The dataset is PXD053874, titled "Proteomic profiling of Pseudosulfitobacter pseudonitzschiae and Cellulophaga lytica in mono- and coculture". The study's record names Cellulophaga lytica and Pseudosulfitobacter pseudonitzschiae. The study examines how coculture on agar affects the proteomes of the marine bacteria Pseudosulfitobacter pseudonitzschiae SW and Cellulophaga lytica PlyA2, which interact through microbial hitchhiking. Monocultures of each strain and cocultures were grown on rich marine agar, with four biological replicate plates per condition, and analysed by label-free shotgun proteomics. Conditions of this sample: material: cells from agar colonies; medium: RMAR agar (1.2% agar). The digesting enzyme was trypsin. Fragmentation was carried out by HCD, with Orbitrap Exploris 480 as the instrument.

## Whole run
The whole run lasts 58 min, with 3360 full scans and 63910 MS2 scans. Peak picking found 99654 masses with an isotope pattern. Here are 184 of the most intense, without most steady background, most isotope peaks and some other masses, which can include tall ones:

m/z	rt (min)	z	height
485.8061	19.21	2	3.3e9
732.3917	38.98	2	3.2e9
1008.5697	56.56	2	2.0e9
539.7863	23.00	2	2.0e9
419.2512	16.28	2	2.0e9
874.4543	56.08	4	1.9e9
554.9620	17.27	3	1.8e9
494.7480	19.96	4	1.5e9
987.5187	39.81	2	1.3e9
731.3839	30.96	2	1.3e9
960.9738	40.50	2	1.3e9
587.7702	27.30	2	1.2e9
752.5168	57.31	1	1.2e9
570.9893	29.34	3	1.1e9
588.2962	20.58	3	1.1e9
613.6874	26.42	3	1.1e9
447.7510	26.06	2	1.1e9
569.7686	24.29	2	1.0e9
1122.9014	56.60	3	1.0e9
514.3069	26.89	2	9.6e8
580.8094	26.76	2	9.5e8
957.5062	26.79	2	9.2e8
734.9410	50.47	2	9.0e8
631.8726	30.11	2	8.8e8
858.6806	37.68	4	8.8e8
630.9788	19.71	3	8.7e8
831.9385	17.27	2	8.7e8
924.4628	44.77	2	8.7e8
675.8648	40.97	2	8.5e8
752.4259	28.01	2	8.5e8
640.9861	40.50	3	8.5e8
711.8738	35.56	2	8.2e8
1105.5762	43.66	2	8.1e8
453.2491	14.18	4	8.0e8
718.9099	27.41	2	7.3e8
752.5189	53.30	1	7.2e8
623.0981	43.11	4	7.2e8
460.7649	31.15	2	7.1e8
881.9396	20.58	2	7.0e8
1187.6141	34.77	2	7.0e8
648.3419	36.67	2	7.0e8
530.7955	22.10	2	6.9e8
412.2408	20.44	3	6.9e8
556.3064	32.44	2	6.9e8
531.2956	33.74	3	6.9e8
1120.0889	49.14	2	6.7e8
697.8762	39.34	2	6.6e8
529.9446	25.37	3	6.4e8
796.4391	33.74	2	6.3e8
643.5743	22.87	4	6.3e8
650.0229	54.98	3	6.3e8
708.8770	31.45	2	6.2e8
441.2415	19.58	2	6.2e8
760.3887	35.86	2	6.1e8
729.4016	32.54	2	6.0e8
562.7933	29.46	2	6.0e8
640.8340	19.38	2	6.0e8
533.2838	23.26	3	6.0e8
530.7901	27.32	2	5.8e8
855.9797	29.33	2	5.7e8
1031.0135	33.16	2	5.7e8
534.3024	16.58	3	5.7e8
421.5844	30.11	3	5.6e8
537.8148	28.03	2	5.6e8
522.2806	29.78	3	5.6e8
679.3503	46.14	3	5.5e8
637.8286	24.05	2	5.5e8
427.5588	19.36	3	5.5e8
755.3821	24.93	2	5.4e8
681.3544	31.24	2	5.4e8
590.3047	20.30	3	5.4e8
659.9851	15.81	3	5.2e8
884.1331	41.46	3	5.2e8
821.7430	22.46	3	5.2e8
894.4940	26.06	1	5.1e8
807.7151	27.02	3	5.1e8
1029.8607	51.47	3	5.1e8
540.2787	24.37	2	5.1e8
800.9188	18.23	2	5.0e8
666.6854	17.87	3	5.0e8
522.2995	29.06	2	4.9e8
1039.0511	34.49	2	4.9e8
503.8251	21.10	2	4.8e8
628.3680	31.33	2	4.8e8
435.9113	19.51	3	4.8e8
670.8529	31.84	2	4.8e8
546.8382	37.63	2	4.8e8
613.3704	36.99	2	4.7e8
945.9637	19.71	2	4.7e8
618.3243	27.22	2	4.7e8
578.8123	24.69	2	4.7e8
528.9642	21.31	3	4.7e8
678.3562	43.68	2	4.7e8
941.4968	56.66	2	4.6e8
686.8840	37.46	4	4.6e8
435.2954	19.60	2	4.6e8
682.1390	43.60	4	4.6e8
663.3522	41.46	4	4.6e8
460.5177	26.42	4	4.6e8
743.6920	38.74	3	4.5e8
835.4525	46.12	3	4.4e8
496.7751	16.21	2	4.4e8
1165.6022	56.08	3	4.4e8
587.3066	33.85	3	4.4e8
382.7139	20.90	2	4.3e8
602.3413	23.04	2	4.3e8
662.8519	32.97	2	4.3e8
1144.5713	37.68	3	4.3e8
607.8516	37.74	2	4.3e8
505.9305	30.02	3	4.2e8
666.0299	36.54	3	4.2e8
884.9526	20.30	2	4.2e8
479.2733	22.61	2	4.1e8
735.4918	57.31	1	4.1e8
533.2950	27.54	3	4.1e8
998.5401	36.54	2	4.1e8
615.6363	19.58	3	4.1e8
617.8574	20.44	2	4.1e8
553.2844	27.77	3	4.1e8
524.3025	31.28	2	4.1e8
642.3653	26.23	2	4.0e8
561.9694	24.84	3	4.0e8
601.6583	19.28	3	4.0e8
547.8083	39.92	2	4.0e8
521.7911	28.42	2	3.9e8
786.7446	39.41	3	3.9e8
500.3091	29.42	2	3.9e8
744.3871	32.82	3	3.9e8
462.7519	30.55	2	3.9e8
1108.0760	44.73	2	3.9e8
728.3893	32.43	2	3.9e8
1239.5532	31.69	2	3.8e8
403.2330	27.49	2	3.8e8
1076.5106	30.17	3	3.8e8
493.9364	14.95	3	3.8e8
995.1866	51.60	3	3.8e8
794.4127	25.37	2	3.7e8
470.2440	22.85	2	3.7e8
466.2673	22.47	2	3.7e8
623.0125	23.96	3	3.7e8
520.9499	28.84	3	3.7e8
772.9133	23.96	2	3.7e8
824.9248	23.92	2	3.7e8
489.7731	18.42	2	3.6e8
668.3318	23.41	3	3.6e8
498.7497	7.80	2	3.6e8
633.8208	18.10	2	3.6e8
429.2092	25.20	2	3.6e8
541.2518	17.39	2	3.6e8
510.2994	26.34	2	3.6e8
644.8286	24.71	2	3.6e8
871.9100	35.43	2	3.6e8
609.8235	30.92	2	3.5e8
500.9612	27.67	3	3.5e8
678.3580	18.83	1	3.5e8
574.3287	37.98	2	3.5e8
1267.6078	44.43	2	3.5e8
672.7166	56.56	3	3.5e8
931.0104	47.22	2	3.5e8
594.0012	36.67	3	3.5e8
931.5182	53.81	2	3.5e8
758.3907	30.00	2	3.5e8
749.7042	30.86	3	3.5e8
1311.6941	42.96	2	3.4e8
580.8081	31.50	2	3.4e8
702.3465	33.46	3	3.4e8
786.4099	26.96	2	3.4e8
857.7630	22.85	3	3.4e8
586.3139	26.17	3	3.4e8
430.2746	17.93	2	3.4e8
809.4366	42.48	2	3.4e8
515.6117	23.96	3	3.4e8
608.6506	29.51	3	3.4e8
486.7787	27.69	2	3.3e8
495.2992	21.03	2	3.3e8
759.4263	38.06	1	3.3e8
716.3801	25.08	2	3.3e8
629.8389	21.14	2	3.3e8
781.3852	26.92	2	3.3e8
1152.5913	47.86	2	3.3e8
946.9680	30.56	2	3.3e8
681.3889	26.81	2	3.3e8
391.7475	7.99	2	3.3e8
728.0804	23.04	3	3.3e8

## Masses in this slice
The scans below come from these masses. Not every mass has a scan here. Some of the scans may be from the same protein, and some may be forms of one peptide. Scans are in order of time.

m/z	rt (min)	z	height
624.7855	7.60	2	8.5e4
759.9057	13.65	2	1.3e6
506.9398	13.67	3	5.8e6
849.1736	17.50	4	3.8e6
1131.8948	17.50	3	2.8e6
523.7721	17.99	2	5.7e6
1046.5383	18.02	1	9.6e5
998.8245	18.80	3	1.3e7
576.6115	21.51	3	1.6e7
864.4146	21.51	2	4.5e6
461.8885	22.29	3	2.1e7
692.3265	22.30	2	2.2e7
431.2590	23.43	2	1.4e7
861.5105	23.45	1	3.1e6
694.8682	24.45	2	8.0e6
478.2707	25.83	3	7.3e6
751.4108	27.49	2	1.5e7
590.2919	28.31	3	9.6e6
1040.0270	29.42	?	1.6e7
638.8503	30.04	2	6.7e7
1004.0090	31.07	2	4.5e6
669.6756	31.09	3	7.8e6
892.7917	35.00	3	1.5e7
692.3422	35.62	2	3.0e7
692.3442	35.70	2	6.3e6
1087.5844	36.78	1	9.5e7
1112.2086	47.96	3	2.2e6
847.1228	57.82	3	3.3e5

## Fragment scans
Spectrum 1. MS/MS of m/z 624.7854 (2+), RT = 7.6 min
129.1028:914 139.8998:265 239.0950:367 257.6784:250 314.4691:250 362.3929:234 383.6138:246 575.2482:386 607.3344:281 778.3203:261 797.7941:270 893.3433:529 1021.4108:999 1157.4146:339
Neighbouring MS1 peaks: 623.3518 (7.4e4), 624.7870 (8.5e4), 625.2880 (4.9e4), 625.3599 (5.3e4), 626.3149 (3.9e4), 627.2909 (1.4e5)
Peak identities:
575.2482 y9++
778.3203 y6
893.3433 y7
1021.4108 y8
Proposed sequence: VKQDC[+71.0371]NEEGR, fairly confident

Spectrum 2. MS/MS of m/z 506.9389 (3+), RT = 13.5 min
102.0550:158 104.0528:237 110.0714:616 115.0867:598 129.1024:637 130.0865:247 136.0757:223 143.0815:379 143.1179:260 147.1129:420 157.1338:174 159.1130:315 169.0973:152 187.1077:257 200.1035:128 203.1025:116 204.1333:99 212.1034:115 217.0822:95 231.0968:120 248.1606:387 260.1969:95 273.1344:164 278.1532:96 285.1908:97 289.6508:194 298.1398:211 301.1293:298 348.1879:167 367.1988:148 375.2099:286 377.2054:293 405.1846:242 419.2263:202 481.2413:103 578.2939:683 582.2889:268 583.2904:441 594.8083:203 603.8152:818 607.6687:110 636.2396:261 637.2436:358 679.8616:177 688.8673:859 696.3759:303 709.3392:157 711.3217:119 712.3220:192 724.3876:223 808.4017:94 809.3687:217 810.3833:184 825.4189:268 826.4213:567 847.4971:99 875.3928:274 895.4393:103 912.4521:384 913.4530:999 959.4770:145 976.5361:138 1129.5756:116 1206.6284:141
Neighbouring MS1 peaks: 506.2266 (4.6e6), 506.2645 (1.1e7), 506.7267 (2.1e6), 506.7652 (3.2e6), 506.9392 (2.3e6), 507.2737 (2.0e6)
Peak identities:
102.0550 immonium E
115.0867 a2
129.1024 y1-H2O
130.0865 y1-NH3
143.0815 b2
147.1129 y1
200.1035 b3
248.1606 y2
594.8083 y10-H2O++
603.8152 y10++
679.8616 y12-H2O++
688.8673 y12++
724.3876 y13++
847.4971 y7
976.5361 y8
1206.6284 y10
Proposed sequence: AAGITEEDLKKDTK, confident

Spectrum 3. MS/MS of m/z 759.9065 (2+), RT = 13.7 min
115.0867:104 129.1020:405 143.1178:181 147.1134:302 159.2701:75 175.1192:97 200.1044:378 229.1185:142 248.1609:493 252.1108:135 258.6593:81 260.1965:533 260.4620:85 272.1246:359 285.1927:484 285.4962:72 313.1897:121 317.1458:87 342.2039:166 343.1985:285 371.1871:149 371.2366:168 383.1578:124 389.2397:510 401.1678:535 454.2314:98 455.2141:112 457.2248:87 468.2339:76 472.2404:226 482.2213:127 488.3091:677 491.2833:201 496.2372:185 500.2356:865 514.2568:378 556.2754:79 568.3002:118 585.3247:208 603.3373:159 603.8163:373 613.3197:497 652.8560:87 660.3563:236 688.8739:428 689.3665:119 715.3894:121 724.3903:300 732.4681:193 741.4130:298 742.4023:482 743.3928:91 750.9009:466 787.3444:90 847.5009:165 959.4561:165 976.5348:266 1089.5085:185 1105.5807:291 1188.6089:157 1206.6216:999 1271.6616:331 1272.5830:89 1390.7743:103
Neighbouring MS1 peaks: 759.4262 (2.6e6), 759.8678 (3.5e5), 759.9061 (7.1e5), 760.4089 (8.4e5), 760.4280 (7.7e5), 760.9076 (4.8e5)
Same neutral mass as scan 2, in a different charge state and at about the same time. Recurring here: that scan's y1, y2, y7, y8, y10, y10++, y12++ and y13++.
Peak identities:
115.0867 a2
129.1020 y1-H2O
147.1134 y1
200.1044 b3
248.1609 y2
285.1927 a4
313.1897 b4
343.1985 internal AGIT
491.2833 y4
603.8163 y10++
660.3563 y11++
688.8739 y12++
715.3894 y13-H2O++
724.3903 y13++
732.4681 y6
750.9009 prec-H2O++
787.3444 b8
847.5009 y7
976.5348 y8
1105.5807 y9
1188.6089 y10-H2O
1206.6216 y10
1271.6616 b12
Proposed sequence: AAGITEEDLKKDTK, confident

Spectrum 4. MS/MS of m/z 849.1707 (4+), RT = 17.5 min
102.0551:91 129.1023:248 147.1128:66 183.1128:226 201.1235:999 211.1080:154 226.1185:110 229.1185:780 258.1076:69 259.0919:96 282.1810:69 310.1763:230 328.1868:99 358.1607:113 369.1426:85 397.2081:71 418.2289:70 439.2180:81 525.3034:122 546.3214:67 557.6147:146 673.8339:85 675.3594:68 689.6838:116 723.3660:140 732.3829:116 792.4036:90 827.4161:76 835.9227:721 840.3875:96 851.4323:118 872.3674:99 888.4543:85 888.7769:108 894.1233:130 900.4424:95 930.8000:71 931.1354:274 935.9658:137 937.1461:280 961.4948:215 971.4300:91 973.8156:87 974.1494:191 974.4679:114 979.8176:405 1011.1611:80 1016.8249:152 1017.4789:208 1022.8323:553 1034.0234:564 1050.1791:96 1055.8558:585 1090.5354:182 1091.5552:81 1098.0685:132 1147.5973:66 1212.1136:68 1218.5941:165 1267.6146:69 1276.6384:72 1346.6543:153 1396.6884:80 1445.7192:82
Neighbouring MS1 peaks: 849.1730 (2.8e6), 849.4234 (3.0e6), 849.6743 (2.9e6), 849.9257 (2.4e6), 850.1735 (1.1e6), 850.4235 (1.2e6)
Peak identities:
102.0551 a1
129.1023 y1-H2O
147.1128 y1
201.1235 a2
211.1080 b2-H2O
226.1185 internal PQ
229.1185 b2
258.1076 internal EQ
259.0919 internal EE
310.1763 b3-H2O
328.1868 b3
358.1607 internal VEE
397.2081 internal PVAE
418.2289 y4
439.2180 b4-H2O
546.3214 y5
557.6147 y15+++
673.8339 y12++
675.3594 y6
689.6838 y19+++
723.3660 y13++
732.3829 y20+++
827.4161 y15-NH3++
835.9227 y15++
851.4323 y23+++
894.1233 y24+++
900.4424 y16++
935.9658 y17++
961.4948 y9
971.4300 b8
979.8176 y26+++
1022.8323 y27+++
1034.0234 y19++
1055.8558 y28+++
1090.5354 y10
1098.0685 y20++
1147.5973 y21++
1212.1136 y22++
1218.5941 y11
1276.6384 y23++
1346.6543 y12
1445.7192 y13
Proposed sequence: EVVEEQQEEVKPVAEPQVQQESAQEKAAEK, confident

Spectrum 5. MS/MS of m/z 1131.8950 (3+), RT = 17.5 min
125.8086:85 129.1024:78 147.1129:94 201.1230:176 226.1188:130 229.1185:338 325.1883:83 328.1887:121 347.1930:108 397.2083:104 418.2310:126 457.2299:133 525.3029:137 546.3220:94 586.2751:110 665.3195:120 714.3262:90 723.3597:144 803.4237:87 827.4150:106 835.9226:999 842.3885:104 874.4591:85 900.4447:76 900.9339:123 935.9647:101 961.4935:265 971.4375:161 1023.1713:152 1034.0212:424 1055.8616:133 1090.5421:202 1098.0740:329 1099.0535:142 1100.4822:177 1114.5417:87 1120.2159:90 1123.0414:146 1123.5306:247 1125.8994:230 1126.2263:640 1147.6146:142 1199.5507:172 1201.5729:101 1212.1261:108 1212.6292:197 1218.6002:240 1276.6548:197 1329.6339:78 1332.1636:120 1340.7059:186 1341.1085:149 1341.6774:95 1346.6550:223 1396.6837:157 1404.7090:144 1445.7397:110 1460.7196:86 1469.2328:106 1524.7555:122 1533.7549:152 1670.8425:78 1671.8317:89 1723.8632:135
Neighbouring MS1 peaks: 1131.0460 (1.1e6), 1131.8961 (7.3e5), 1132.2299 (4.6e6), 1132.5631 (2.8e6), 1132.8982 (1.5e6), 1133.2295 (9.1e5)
Same neutral mass as scan 4, in a different charge state and at about the same time. The peaks in common include scan 4's y16++, y17++, y19++, y20++, y21++, y22++, y23++ and y28+++.
Peak identities:
129.1024 y1-H2O
147.1129 y1
201.1230 a2
226.1188 internal PQ
229.1185 b2
325.1883 internal PQV
328.1887 b3
347.1930 y3
397.2083 internal PVAE
418.2310 y4
457.2299 b4
546.3220 y5
586.2751 b5
665.3195 y12-NH3++
714.3262 b6
723.3597 y13++
803.4237 y7
827.4150 y15-NH3++
835.9226 y15++
842.3885 b7
874.4591 y8
900.4447 y16++
935.9647 y17++
961.4935 y9
971.4375 b8
1034.0212 y19++
1055.8616 y28+++
1090.5421 y10
1098.0740 y20++
1100.4822 b9
1125.8994 prec-H2O+++
1126.2263 prec-NH3+++
1147.6146 y21++
1199.5507 b10
1201.5729 y11-NH3
1212.1261 y22++
1212.6292 y22++ M+1
1218.6002 y11
1276.6548 y23++
1329.6339 y12-NH3
1332.1636 y24-NH3++
1346.6550 y12
1404.7090 y25++
1445.7397 y13
1460.7196 y26-NH3++
1469.2328 y26++
1524.7555 y27-H2O++
1533.7549 y27++
1670.8425 y15
1671.8317 y15 M+1
1723.8632 b15
Proposed sequence: EVVEEQQEEVKPVAEPQVQQESAQEKAAEK, confident

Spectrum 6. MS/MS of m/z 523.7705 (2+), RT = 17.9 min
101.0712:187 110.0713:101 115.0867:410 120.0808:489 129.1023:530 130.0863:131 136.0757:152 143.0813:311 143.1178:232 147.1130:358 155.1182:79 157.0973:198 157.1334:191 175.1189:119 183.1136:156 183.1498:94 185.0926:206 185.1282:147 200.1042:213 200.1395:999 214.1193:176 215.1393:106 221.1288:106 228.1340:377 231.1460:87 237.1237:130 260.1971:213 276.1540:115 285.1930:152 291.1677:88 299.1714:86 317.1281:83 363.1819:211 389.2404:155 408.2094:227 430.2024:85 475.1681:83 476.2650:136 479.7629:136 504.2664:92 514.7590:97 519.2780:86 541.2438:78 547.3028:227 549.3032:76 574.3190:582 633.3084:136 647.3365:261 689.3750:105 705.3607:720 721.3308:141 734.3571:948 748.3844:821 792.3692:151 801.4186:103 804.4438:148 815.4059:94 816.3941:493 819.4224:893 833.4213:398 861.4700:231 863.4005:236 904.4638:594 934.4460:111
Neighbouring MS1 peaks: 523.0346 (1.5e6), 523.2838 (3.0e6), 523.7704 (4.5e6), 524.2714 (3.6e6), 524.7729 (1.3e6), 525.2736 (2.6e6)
Relative to scan 2, the neutral mass is about 472.27 Da lighter. Shared peaks include that scan's b2, b3 and y1. Moved by the same mass: that scan's y8 to 504.2664 (y4 here), y10 to 734.3571 (y6 here).
Peak identities:
115.0867 a2
129.1023 y1-H2O
130.0863 y1-NH3
143.0813 b2
147.1130 y1
200.1042 b3
260.1971 y2
475.1681 internal TEED
504.2664 y4
633.3084 y5
734.3571 y6
904.4638 y8
Proposed sequence: AAGITEEDLK, fairly confident
Likely co-fragmented peptide: SPITQIDGSK, 2+, precursor 523.28. Ions: b2 185.0926, y3 291.1677, y5 519.2780, y6 647.3365, y7 748.3844, y8 861.4700

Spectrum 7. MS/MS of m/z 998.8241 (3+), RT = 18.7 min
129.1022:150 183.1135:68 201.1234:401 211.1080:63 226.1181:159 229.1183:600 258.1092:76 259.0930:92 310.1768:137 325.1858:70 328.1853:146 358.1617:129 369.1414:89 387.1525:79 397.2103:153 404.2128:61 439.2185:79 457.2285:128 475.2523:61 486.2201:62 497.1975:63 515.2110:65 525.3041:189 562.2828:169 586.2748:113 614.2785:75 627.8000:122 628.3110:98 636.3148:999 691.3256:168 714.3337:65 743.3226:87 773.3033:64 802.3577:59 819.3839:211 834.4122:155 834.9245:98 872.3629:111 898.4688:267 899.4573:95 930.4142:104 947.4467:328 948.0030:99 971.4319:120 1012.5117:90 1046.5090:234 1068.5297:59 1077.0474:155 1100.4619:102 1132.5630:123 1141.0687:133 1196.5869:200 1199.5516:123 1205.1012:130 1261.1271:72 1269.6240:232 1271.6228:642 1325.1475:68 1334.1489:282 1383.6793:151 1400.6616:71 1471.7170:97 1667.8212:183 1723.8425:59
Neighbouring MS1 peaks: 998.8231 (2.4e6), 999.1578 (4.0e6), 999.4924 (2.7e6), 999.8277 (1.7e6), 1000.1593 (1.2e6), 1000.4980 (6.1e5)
Relative to scan 4, this peptide measures about 399.20 Da lighter. The peaks in common include that scan's b2, b3 and b8. Moved by the same mass: scan 4's y9 to 562.2828 (y5 here), y10 to 691.3256 (y6 here), y11 to 819.3839 (y7 here), y12 to 947.4467 (y8 here), y13 to 1046.5090 (y9 here).
Peak identities:
129.1022 y1-H2O
201.1234 a2
211.1080 b2-H2O
226.1181 internal PQ
229.1183 b2
258.1092 internal EQ
259.0930 internal EE
310.1768 b3-H2O
325.1858 internal PQV
328.1853 b3
358.1617 internal VEE
369.1414 internal EEQ-H2O
387.1525 internal EEQ
397.2103 internal PVAE
404.2128 y3
439.2185 b4-H2O
457.2285 b4
475.2523 y4
486.2201 internal VEEQ
515.2110 internal EEQQ
562.2828 y5
586.2748 b5
627.8000 y11-NH3++
636.3148 y11++
691.3256 y6
714.3337 b6
802.3577 y7-NH3
819.3839 y7
834.4122 y15++
898.4688 y16++
930.4142 y8-NH3
947.4467 y8
948.0030 y17++
971.4319 b8
1012.5117 y18++
1046.5090 y9
1068.5297 y19-NH3++
1077.0474 y19++
1100.4619 b9
1132.5630 y20-NH3++
1141.0687 y20++
1196.5869 y21-NH3++
1199.5516 b10
1205.1012 y21++
1261.1271 y22-NH3++
1269.6240 y22++
1271.6228 y11
1325.1475 y23-H2O++
1334.1489 y23++
1383.6793 y24++
1400.6616 y12
1471.7170 y13
1667.8212 y15
1723.8425 b15
Proposed sequence: EVVEEQQEEVKPVAEPQVQQESAQEK, confident

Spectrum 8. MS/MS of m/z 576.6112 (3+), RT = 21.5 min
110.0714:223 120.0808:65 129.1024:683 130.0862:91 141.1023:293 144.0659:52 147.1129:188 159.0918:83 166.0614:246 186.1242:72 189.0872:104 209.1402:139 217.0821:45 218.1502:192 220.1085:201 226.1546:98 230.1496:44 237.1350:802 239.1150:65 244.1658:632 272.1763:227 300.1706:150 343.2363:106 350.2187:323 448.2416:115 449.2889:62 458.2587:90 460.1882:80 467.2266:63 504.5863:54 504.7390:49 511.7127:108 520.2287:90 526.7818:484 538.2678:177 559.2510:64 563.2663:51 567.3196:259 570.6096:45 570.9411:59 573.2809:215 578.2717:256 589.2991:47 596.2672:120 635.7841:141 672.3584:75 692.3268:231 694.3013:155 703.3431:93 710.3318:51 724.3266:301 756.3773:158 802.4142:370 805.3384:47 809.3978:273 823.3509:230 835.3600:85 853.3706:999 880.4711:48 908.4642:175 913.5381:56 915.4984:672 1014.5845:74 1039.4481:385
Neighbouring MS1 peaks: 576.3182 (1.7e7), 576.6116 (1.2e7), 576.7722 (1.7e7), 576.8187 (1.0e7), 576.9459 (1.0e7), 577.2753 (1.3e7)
Peak identities:
120.0808 immonium F
129.1024 y1-H2O
130.0862 y1-NH3
147.1129 y1
189.0872 a2
217.0821 b2
218.1502 y2
448.2416 y4
458.2587 b4
467.2266 y8-H2O++
504.5863 y13+++
504.7390 y9++
538.2678 y14+++
563.2663 y5
570.6096 prec-H2O+++
570.9411 prec-NH3+++
573.2809 b5
578.2717 y10++
635.7841 y11++
692.3268 y12++
694.3013 y6
756.3773 y13++
805.3384 y7-H2O
823.3509 y7
Proposed sequence: DTKIDFGKEMDTEAK, confident
Likely co-fragmented peptide: VHIVNMDVPK, 2+, precursor 576.32. Ions: b2 237.1350, y2 244.1658, y3 343.2363, b3 350.2187, b4 449.2889, y5 589.2991, y6 703.3431, y7 802.4142, b7 809.3978, b8 908.4642, y8 915.4984

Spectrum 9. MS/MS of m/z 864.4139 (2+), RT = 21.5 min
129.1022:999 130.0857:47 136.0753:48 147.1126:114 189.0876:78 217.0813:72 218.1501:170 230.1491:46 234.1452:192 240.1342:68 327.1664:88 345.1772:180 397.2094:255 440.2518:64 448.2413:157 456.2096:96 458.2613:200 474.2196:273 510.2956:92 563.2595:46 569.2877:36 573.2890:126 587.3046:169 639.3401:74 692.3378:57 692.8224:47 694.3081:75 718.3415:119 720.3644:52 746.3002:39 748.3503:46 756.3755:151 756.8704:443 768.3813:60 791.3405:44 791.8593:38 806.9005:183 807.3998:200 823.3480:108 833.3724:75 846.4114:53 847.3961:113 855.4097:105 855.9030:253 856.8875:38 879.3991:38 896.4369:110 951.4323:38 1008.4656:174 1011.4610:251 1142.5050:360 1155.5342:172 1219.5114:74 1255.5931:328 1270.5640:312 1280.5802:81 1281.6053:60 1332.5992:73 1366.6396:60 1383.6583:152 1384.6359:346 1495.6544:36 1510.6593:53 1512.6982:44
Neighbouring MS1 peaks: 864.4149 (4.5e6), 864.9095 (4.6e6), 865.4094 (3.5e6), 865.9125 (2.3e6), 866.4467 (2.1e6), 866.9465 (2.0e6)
The same neutral mass as scan 8, at another charge and at about the same time. Recurring here: that scan's b5, y1, y2, y4, y5, y6, y7 and y13++.
Peak identities:
129.1022 y1-H2O
130.0857 y1-NH3
147.1126 y1
189.0876 a2
217.0813 b2
218.1501 y2
327.1664 b3-H2O
345.1772 b3
440.2518 b4-H2O
448.2413 y4
458.2613 b4
563.2595 y5
573.2890 b5
694.3081 y6
720.3644 b6
756.3755 y13++
806.9005 y14++
807.3998 y14++ M+1
823.3480 y7
855.4097 prec-H2O++
855.9030 prec-NH3++
1008.4656 y9
1155.5342 y10
1270.5640 y11
1280.5802 b11
1383.6583 y12
1510.6593 b13
Proposed sequence: DTKIDFGKEMDTEAK, confident
Likely co-fragmented peptide: SEKELMDQEEIYSK, 2+, precursor 864.91. Ions: y2 234.1452, y3 397.2094, b4 474.2196, y4 510.2956, b5 587.3046, y5 639.3401, b6 718.3415, y6 768.3813, b7 833.3724, y7 896.4369, y8 1011.4610, y9 1142.5050, b10 1219.5114, y10 1255.5931, b11 1332.5992, y11 1384.6359, b12 1495.6544

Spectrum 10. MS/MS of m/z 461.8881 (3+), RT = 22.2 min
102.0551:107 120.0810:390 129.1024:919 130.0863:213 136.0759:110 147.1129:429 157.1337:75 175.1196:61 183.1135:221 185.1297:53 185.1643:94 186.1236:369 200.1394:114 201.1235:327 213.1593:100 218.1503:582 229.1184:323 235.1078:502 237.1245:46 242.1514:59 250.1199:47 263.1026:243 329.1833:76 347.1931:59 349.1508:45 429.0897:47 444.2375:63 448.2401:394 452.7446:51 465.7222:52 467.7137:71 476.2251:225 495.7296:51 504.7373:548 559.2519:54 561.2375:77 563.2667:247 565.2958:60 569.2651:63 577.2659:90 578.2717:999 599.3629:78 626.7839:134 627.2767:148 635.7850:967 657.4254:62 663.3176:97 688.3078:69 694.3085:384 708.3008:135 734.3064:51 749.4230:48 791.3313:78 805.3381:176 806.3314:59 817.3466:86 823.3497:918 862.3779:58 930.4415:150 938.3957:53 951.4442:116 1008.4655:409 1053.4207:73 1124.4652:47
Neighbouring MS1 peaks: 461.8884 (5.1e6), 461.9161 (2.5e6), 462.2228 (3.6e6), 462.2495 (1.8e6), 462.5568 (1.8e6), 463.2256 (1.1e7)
Compared with scan 8, the neutral mass is about 344.17 Da lighter. The peaks in common include scan 8's y2, y4, y5, y6, y7, y9++, y10++ and y11++. Moved by the same mass: that scan's b5 to 229.1184 (b2 here).
Peak identities:
102.0551 immonium E
120.0810 immonium F
129.1024 y1-H2O
130.0863 y1-NH3
147.1129 y1
186.1236 internal GK
200.1394 y2-H2O
201.1235 a2
218.1503 y2
229.1184 b2
235.1078 internal DF-CO
263.1026 internal DF
329.1833 y3-H2O
347.1931 y3
448.2401 y4
467.7137 y8-NH3++
476.2251 y8++
495.7296 y9-H2O++
504.7373 y9++
563.2667 y5
569.2651 y10-H2O++
578.2717 y10++
626.7839 y11-H2O++
627.2767 y11-NH3++
635.7850 y11++
694.3085 y6
805.3381 y7-H2O
806.3314 y7-NH3
823.3497 y7
951.4442 y8
1008.4655 y9
Proposed sequence: IDFGKEMDTEAK, confident

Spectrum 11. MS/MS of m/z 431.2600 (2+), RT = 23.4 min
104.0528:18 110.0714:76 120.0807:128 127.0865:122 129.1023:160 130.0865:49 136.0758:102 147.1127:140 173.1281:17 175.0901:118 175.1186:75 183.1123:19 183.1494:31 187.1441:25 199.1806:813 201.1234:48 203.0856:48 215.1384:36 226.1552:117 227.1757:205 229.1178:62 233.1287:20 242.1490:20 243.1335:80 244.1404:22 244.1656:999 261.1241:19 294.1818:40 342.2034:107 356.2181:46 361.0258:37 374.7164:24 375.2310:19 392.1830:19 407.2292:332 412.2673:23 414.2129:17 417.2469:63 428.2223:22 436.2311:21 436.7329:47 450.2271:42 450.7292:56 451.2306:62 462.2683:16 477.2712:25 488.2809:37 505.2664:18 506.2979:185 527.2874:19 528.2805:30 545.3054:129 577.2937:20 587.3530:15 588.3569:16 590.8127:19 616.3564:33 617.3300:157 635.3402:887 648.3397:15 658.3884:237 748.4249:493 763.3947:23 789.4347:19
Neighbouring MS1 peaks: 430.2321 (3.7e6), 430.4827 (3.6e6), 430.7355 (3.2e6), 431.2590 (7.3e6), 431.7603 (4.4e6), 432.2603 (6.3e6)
Peak identities:
129.1023 y1-H2O
130.0865 y1-NH3
136.0758 immonium Y
147.1127 y1
199.1806 a2
201.1234 internal EV-CO
215.1384 internal LE-CO
226.1552 y2-H2O
227.1757 b2
229.1178 internal EV
233.1287 internal YP-CO
243.1335 internal LE
244.1656 y2
261.1241 internal YP
342.2034 internal LEV
356.2181 b3
374.7164 y6++
392.1830 internal EVY
407.2292 y3
505.2664 internal LEVY
506.2979 y4
617.3300 y5-H2O
635.3402 y5
748.4249 y6
Proposed sequence: LLEVYPK, confident

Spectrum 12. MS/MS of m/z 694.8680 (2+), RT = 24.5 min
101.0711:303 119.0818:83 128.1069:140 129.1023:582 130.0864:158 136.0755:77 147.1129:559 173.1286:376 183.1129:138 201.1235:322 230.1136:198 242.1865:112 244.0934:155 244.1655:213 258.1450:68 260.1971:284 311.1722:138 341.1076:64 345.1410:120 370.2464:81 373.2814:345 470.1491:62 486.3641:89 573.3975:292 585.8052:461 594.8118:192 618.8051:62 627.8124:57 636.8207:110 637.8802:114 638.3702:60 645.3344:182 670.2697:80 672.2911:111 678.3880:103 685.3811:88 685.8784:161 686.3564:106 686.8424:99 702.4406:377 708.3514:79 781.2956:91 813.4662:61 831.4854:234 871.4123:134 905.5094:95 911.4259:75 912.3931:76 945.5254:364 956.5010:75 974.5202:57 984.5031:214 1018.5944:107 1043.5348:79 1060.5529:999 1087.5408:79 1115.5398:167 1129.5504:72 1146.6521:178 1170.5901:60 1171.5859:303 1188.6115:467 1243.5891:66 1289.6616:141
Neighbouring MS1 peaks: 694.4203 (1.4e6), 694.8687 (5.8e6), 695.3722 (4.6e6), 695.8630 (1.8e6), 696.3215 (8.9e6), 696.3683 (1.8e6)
Peak identities:
101.0711 immonium Q
129.1023 y1-H2O
130.0864 y1-NH3
147.1129 y1
173.1286 a2
183.1129 b2-H2O
201.1235 b2
230.1136 internal TQ
242.1865 y2-H2O
244.0934 internal QD
260.1971 y2
311.1722 b3-H2O
345.1410 internal TQD
373.2814 y3
486.3641 y4
573.3975 y5
585.8052 y10-H2O++
594.8118 y10++
636.8207 y11-NH3++
645.3344 y11++
670.2697 b6-NH3
686.3564 prec-NH3++
702.4406 y6
813.4662 y7-H2O
831.4854 y7
945.5254 y8
1043.5348 y9-NH3
1060.5529 y9
1171.5859 y10-NH3
1188.6115 y10
1289.6616 y11
Proposed sequence: VTQDNEESILIK, confident

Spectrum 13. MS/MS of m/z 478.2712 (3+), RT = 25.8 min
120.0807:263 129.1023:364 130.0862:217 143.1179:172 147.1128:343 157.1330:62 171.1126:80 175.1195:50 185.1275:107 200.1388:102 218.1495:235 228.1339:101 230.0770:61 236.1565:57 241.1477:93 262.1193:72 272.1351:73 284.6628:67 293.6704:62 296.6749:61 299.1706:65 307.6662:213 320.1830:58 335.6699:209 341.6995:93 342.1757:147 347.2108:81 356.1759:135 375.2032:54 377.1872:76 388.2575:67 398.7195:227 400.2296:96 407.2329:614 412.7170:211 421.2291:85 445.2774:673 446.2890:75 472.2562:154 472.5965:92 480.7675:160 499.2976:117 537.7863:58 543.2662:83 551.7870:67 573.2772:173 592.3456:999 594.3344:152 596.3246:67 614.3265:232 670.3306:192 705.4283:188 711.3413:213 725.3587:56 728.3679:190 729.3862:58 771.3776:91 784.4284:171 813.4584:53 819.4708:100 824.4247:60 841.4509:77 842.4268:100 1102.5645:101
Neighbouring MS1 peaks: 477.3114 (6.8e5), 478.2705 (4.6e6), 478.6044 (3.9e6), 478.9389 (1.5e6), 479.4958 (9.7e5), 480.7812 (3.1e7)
Peak identities:
120.0807 immonium F
129.1023 y1-H2O
130.0862 y1-NH3
143.1179 internal GL-CO
147.1128 y1
157.1330 internal LA-CO
171.1126 internal GL
185.1275 internal LA
200.1388 y2-H2O
218.1495 y2
228.1339 internal NL
230.0770 internal DN
241.1477 b4-H2O++
262.1193 internal FGG
272.1351 b2
296.6749 y6++
299.1706 internal GGLA
307.6662 b5++
356.1759 b6-NH3++
375.2032 internal NLF
388.2575 y4
400.2296 b3
412.7170 b7-NH3++
421.2291 b7++
445.2774 y5
472.5965 prec-NH3+++
499.2976 b4
543.2662 b10-NH3++
551.7870 b10++
592.3456 y6
614.3265 b5
705.4283 y7
711.3413 b6-NH3
728.3679 b6
813.4584 a7
819.4708 y8
824.4247 b7-NH3
841.4509 b7
1102.5645 b10
Proposed sequence: RDKVDNLFGGLAK, confident

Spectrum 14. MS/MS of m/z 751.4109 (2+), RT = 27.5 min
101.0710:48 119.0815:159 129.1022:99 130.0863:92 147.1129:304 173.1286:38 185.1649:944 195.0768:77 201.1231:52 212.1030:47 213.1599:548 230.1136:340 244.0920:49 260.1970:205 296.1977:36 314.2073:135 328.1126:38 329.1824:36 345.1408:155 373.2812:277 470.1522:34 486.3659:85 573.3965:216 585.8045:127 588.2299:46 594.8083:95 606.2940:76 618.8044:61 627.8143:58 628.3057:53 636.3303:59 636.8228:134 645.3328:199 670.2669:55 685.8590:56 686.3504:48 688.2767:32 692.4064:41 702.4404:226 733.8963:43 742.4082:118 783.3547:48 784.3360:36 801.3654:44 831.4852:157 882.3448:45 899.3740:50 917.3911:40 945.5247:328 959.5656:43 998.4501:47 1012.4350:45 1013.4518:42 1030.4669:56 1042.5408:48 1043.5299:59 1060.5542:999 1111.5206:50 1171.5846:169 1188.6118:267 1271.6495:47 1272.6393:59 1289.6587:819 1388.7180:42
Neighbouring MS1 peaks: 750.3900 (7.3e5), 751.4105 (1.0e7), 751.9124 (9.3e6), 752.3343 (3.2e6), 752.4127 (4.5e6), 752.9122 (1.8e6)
Compared with scan 12, this peptide measures about 113.09 Da heavier. The peaks in common include that scan's y6, y7, y8, y9, y10, y10++, y11 and y11++. Moved by the same mass: scan 12's b2 to 314.2073 (b3 here).
Peak identities:
101.0710 immonium Q
129.1022 y1-H2O
130.0863 y1-NH3
147.1129 y1
173.1286 internal VT-CO
185.1649 a2
201.1231 internal VT
212.1030 internal TQ-H2O
213.1599 b2
230.1136 internal TQ
244.0920 internal QD
260.1970 y2
296.1977 b3-H2O
314.2073 b3
329.1824 internal VTQ
345.1408 internal TQD
373.2812 y3
486.3659 y4
573.3965 y5
585.8045 y10-H2O++
594.8083 y10++
636.3303 y11-H2O++
636.8228 y11-NH3++
645.3328 y11++
685.8590 y12-H2O++
686.3504 y12-NH3++
702.4404 y6
742.4082 prec-H2O++
783.3547 b7-NH3
831.4852 y7
945.5247 y8
998.4501 b9-H2O
1042.5408 y9-H2O
1043.5299 y9-NH3
1060.5542 y9
1111.5206 b10-H2O
1171.5846 y10-NH3
1188.6118 y10
1271.6495 y11-H2O
1272.6393 y11-NH3
1289.6587 y11
1388.7180 y12
Proposed sequence: LVTQDNEESILIK, confident

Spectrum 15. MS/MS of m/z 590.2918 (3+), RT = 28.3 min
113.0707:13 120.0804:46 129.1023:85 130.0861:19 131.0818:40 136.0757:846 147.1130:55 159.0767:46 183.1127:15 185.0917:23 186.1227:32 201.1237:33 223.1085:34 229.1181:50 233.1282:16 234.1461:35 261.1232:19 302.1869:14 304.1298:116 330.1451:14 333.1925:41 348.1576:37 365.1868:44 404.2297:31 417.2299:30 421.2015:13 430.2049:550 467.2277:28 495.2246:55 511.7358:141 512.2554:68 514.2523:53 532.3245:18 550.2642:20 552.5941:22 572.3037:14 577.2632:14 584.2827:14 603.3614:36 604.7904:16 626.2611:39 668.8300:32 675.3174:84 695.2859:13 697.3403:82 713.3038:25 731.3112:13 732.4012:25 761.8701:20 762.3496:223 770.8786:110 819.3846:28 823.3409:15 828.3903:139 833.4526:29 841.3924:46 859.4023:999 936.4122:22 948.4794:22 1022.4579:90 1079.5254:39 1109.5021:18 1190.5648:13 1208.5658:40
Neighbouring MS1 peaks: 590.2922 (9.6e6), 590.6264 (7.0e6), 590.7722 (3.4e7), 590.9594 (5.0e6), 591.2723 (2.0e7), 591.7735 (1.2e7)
Relative to scan 10, this peptide measures about 385.21 Da heavier. Shared peaks include that scan's b2 and y1. Moved by the same mass: that scan's y2 to 603.3614 (y5 here), y3 to 732.4012 (y6 here), y4 to 833.4526 (y7 here), y5 to 948.4794 (y8 here), y6 to 1079.5254 (y9 here).
Peak identities:
120.0804 immonium F
129.1023 y1-H2O
130.0861 y1-NH3
147.1130 y1
201.1237 a2
229.1181 b2
302.1869 y5++
333.1925 y2
404.2297 y3
417.2299 y7++
514.2523 y13+++
532.3245 y4
552.5941 y14+++
584.2827 prec-H2O+++
603.3614 y5
604.7904 y10++
668.8300 y11++
697.3403 y12++
732.4012 y6
761.8701 y13-H2O++
770.8786 y13++
819.3846 y14-H2O++
828.3903 y14++
833.4526 y7
936.4122 b8
948.4794 y8
1079.5254 y9
1208.5658 y10
Proposed sequence: IDFGKEMDTEAKAWK, confident
Likely co-fragmented peptide: ASYPSYFMSK, 2+, precursor 590.77. Ions: b2 159.0767, y2 234.1461, y3 365.1868, y4 512.2554, y5 675.3174, y6 762.3496, y7 859.4023, y9 1109.5021

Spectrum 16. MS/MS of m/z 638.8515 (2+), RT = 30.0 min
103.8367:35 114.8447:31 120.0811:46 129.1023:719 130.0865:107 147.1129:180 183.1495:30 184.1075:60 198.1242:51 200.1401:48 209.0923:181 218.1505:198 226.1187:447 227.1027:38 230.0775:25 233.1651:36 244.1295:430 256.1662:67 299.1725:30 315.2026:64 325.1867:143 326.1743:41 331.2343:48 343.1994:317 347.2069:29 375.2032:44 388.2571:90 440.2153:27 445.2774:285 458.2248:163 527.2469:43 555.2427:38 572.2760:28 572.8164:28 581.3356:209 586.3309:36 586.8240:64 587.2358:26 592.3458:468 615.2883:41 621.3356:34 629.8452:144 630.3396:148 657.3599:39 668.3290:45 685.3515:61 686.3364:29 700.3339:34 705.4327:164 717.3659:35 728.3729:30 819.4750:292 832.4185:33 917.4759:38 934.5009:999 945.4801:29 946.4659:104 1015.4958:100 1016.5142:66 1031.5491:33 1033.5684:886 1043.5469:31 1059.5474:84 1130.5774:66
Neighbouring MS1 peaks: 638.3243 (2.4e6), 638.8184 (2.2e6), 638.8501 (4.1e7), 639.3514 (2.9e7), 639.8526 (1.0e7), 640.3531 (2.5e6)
Compared with scan 13, this peptide measures about 156.10 Da lighter. The peaks in common include that scan's y1, y2, y4, y5, y6, y7 and y8. Moved by the same mass: scan 13's b3 to 244.1295 (b2 here), b4 to 343.1994 (b3 here), b5 to 458.2248 (b4 here), b7 to 685.3515 (b6 here), b10 to 946.4659 (b9 here).
Peak identities:
120.0811 immonium F
129.1023 y1-H2O
130.0865 y1-NH3
147.1129 y1
200.1401 y2-H2O
218.1505 y2
226.1187 b2-H2O
227.1027 b2-NH3
230.0775 internal DN
244.1295 b2
299.1725 internal GGLA
315.2026 a3
325.1867 b3-H2O
326.1743 b3-NH3
331.2343 y3
343.1994 b3
375.2032 internal NLF
388.2571 y4
440.2153 b4-H2O
445.2774 y5
458.2248 b4
555.2427 b5-NH3
572.8164 y11-NH3++
581.3356 y11++
592.3458 y6
629.8452 prec-H2O++
630.3396 prec-NH3++
657.3599 a6
668.3290 b6-NH3
685.3515 b6
705.4327 y7
819.4750 y8
832.4185 b7
917.4759 y9-NH3
934.5009 y9
946.4659 b9
1031.5491 a10
1033.5684 y10
1059.5474 b10
1130.5774 b11
Proposed sequence: DKVDNLFGGLAK, confident

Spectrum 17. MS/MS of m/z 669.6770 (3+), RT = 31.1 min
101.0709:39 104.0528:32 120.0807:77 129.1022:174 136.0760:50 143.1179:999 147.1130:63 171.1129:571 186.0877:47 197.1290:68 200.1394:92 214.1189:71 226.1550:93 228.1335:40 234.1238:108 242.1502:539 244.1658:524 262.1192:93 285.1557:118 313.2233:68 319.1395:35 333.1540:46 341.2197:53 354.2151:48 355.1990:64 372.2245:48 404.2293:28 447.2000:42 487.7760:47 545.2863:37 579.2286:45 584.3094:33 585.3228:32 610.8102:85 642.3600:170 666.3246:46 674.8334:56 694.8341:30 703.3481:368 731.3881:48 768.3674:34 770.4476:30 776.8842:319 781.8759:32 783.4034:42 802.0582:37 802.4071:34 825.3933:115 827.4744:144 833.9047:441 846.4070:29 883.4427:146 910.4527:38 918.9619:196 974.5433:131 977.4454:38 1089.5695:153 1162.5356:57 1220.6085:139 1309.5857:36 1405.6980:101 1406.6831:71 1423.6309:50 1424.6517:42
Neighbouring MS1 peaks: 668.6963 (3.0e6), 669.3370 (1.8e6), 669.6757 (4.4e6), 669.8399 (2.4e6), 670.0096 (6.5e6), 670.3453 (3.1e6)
Peak identities:
101.0709 immonium Q
104.0528 immonium M
120.0807 immonium F
129.1022 y1-H2O
143.1179 a2
147.1130 y1
171.1129 b2
186.0877 internal GQ
200.1394 internal VQ-CO
214.1189 internal VN
226.1550 y2-H2O
228.1335 internal VQ
234.1238 internal NF-CO
242.1502 b3
244.1658 y2
262.1192 internal NF
285.1557 internal AVN
313.2233 a4
319.1395 internal NFG
333.1540 internal FGQ
341.2197 b4
354.2151 y3-H2O
355.1990 y3-NH3
372.2245 y3
447.2000 internal NFGQ
487.7760 y9++
545.2863 y10++
610.8102 y11++
642.3600 y6
666.3246 y12-NH3++
674.8334 y12++
694.8341 y13-NH3++
703.3481 y13++
768.3674 y14-NH3++
770.4476 y7
776.8842 y14++
825.3933 y15-NH3++
827.4744 y8
833.9047 y15++
883.4427 y16++
910.4527 y17-NH3++
918.9619 y17++
974.5433 y9
1089.5695 y10
1162.5356 b11-H2O
1220.6085 y11
1405.6980 y13
Proposed sequence: GIAVNFGQMDFGKGNVQPK, confident

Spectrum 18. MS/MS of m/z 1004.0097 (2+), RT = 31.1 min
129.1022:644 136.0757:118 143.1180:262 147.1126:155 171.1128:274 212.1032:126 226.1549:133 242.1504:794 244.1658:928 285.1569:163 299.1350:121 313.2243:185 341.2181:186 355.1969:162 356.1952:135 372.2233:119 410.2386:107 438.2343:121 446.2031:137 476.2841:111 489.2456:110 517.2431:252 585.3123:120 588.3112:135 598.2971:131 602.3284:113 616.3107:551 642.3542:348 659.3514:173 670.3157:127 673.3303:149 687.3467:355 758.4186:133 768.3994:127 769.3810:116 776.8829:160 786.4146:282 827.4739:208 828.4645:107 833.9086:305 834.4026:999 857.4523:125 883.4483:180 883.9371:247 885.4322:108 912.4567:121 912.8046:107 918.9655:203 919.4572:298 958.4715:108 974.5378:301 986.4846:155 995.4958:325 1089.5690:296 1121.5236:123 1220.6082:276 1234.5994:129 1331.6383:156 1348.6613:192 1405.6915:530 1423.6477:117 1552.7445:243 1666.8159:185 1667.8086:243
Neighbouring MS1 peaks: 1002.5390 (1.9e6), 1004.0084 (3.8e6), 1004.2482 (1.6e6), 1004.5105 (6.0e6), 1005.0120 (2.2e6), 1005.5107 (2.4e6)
Same neutral mass as scan 17, at another charge and at about the same time. The peaks in common include scan 17's y9, y10, y11, y13, y14++, y15++, y16++ and y17++.
Peak identities:
129.1022 y1-H2O
143.1180 a2
147.1126 y1
171.1128 b2
226.1549 y2-H2O
242.1504 b3
244.1658 y2
285.1569 internal AVN
313.2243 a4
341.2181 b4
355.1969 y3-NH3
372.2233 y3
438.2343 b5-NH3
602.3284 b6
642.3542 y6
659.3514 b7
776.8829 y14++
827.4739 y8
833.9086 y15++
883.4483 y16++
918.9655 y17++
974.5378 y9
995.4958 prec-NH3++
1089.5690 y10
1220.6082 y11
1331.6383 y12-NH3
1348.6613 y12
1405.6915 y13
1552.7445 y14
1666.8159 y15
1667.8086 y15 M+1
Proposed sequence: GIAVNFGQMDFGKGNVQPK, confident

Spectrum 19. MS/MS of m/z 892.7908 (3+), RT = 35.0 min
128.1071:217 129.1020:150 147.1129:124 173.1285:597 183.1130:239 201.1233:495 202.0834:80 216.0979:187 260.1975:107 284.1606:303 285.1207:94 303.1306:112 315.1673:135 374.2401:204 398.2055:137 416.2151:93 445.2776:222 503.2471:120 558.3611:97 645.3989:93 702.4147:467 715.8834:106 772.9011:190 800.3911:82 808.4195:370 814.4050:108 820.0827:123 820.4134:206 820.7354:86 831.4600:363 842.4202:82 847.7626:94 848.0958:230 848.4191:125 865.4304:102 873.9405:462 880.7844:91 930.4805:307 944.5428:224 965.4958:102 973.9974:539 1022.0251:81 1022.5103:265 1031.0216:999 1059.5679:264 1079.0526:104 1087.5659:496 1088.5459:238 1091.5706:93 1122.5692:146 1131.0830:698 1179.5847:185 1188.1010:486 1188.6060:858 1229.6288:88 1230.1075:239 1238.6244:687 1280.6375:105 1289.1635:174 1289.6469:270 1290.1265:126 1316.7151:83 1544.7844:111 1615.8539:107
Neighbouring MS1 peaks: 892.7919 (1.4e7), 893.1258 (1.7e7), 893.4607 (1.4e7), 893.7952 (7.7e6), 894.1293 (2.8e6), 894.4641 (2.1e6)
Peak identities: none made
Proposed sequence: not identified

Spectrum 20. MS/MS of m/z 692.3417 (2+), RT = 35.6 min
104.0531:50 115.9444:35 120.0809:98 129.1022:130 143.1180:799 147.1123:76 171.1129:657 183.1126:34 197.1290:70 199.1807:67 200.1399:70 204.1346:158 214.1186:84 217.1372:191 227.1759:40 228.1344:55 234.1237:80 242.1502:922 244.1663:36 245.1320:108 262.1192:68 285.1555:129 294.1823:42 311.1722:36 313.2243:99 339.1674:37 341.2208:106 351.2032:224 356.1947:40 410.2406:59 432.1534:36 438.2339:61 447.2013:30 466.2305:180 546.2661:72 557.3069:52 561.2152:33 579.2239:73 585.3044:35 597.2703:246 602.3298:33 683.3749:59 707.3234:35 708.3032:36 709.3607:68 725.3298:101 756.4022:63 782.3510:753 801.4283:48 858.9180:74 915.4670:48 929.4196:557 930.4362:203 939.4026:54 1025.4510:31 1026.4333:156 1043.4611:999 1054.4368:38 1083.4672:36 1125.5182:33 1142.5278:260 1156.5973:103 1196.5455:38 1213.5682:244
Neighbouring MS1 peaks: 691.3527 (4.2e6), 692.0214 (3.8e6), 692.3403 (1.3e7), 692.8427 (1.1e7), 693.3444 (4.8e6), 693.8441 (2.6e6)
Relative to scan 18, the neutral mass is about 623.34 Da lighter. Recurring here: that scan's b2, b3, b4, b6 and y1. Shifted by that mass: that scan's y8 to 204.1346 (y2 here), y9 to 351.2032 (y3 here), y10 to 466.2305 (y4 here), y11 to 597.2703 (y5 here), y12 to 725.3298 (y6 here).
Peak identities:
104.0531 immonium M
120.0809 immonium F
129.1022 y1-H2O
143.1180 a2
147.1123 y1
171.1129 b2
204.1346 y2
214.1186 internal VN
234.1237 internal NF-CO
242.1502 b3
262.1192 internal NF
285.1555 internal AVN
313.2243 a4
341.2208 b4
351.2032 y3
432.1534 internal GQMD
438.2339 b5-NH3
447.2013 internal NFGQ
466.2305 y4
585.3044 b6-NH3
597.2703 y5
602.3298 b6
707.3234 y6-H2O
708.3032 y6-NH3
725.3298 y6
782.3510 y7
929.4196 y8
1025.4510 y9-H2O
1026.4333 y9-NH3
1043.4611 y9
1142.5278 y10
1196.5455 y11-NH3
1213.5682 y11
Proposed sequence: GIAVNFGQMDFGK, confident

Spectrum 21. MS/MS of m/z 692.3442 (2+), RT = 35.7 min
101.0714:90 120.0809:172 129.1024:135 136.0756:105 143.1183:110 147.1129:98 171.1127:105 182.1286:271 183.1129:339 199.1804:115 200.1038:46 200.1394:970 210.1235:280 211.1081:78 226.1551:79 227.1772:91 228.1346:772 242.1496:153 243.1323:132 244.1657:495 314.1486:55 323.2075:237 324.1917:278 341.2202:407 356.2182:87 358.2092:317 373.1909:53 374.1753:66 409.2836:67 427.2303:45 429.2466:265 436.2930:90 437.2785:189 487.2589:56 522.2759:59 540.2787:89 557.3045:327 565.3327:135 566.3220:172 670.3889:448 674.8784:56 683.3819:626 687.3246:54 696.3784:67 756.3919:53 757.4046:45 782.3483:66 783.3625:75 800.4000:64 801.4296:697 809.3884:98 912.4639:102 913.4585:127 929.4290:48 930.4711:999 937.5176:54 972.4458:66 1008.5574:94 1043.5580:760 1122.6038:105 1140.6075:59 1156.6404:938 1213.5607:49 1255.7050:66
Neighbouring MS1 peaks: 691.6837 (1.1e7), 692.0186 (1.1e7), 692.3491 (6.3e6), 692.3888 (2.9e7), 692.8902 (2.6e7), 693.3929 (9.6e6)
The same precursor as scan 20 and at about the same time. The peaks in common include that scan's b2, b3, b4, y1, y7 and y11.
Peak identities:
101.0714 immonium Q
120.0809 immonium F
129.1024 y1-H2O
143.1183 a2
147.1129 y1
171.1127 b2
242.1496 b3
323.2075 b4-H2O
341.2202 b4
782.3483 y7
1213.5607 y11
Proposed sequence: GIAVNFGQMDFGK, fairly confident
Likely co-fragmented peptide: QVLLEMLQANPK, 2+, precursor 692.39. Ions: b2 228.1346, y2 244.1657, y3 358.2092, y4 429.2466, y5 557.3045, y6 670.3889, y7 801.4296, y8 930.4711, y9 1043.5580, b10 1140.6075, y10 1156.6404, y11 1255.7050

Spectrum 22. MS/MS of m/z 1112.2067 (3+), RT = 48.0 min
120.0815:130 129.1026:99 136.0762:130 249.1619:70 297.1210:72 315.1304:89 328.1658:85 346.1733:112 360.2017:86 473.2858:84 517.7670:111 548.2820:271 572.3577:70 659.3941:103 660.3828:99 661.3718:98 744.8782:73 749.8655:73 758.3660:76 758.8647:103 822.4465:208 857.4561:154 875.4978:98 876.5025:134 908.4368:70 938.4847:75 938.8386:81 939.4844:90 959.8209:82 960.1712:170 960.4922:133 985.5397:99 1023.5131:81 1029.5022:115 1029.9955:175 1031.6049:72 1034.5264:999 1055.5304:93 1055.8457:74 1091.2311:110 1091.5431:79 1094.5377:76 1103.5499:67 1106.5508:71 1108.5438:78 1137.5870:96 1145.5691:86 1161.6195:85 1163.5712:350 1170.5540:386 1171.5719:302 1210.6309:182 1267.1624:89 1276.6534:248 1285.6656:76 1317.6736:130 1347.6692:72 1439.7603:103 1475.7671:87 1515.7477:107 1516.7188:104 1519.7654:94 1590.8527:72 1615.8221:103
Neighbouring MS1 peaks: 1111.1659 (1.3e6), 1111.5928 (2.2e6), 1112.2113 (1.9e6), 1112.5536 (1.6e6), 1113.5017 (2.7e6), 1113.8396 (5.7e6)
Peak identities: none made
Proposed sequence: none found

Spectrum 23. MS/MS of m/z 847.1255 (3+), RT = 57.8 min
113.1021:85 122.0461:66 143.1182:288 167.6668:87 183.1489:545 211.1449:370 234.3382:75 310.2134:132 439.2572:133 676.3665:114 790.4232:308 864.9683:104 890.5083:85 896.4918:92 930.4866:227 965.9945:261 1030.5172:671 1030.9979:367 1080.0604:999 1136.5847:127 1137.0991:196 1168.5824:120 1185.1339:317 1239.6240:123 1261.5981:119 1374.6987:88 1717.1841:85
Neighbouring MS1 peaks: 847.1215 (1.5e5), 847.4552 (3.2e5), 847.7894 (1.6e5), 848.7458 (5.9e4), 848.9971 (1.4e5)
Peak identities: none made
Proposed sequence: unknown

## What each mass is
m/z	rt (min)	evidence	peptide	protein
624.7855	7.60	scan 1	VKQDC[+71.0371]NEEGR	Energy transducer TonB (F0RDV2)
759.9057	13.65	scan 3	AAGITEEDLKKDTK	2-nitropropane dioxygenase NPD (F0RET3)
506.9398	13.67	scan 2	AAGITEEDLKKDTK	2-nitropropane dioxygenase NPD (F0RET3)
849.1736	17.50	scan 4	EVVEEQQEEVKPVAEPQVQQESAQEKAAEK	Energy transducer TonB (F0RDV2)
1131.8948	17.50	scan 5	EVVEEQQEEVKPVAEPQVQQESAQEKAAEK	Energy transducer TonB (F0RDV2)
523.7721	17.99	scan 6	AAGITEEDLK	2-nitropropane dioxygenase NPD (F0RET3)
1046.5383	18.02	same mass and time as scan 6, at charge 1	AAGITEEDLK	2-nitropropane dioxygenase NPD (F0RET3)
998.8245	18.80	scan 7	EVVEEQQEEVKPVAEPQVQQESAQEK	Energy transducer TonB (F0RDV2)
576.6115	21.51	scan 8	DTKIDFGKEMDTEAK	2-nitropropane dioxygenase NPD (F0RET3)
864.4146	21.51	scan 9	DTKIDFGKEMDTEAK	2-nitropropane dioxygenase NPD (F0RET3)
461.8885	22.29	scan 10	IDFGKEMDTEAK	2-nitropropane dioxygenase NPD (F0RET3)
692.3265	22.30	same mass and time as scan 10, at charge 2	IDFGKEMDTEAK	2-nitropropane dioxygenase NPD (F0RET3)
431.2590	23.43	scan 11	LLEVYPK	2-nitropropane dioxygenase NPD (F0RET3)
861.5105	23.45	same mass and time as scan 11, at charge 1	LLEVYPK	2-nitropropane dioxygenase NPD (F0RET3)
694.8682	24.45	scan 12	VTQDNEESILIK	Energy transducer TonB (F0RDV2)
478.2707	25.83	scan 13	RDKVDNLFGGLAK	Energy transducer TonB (F0RDV2)
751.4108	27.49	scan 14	LVTQDNEESILIK	Energy transducer TonB (F0RDV2)
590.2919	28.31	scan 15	IDFGKEMDTEAKAWK	2-nitropropane dioxygenase NPD (F0RET3)
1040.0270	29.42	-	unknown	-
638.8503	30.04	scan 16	DKVDNLFGGLAK	Energy transducer TonB (F0RDV2)
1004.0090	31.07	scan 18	GIAVNFGQMDFGKGNVQPK	Energy transducer TonB (F0RDV2)
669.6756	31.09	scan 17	GIAVNFGQMDFGKGNVQPK	Energy transducer TonB (F0RDV2)
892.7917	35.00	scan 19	unknown	-
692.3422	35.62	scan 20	GIAVNFGQMDFGK	Energy transducer TonB (F0RDV2)
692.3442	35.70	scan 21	GIAVNFGQMDFGK	Energy transducer TonB (F0RDV2)
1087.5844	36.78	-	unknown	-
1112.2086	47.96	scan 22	unknown	-
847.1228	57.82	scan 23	unknown	-

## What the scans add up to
- Scans 1, 4, 5, 7, 12, 13, 14, 16, 17, 18, 20 and 21: 9 peptides of Energy transducer TonB (Celly_2041, F0RDV2). These scans cover residues 42-60, 73-115, 161-173 and 229-238 of its 303 residues.
- Scans 2, 3, 6, 8, 9, 10, 11 and 15: 6 peptides of 2-nitropropane dioxygenase NPD (Celly_1059, F0RET3). These scans cover residues 251-279 and 318-324 of its 324 residues.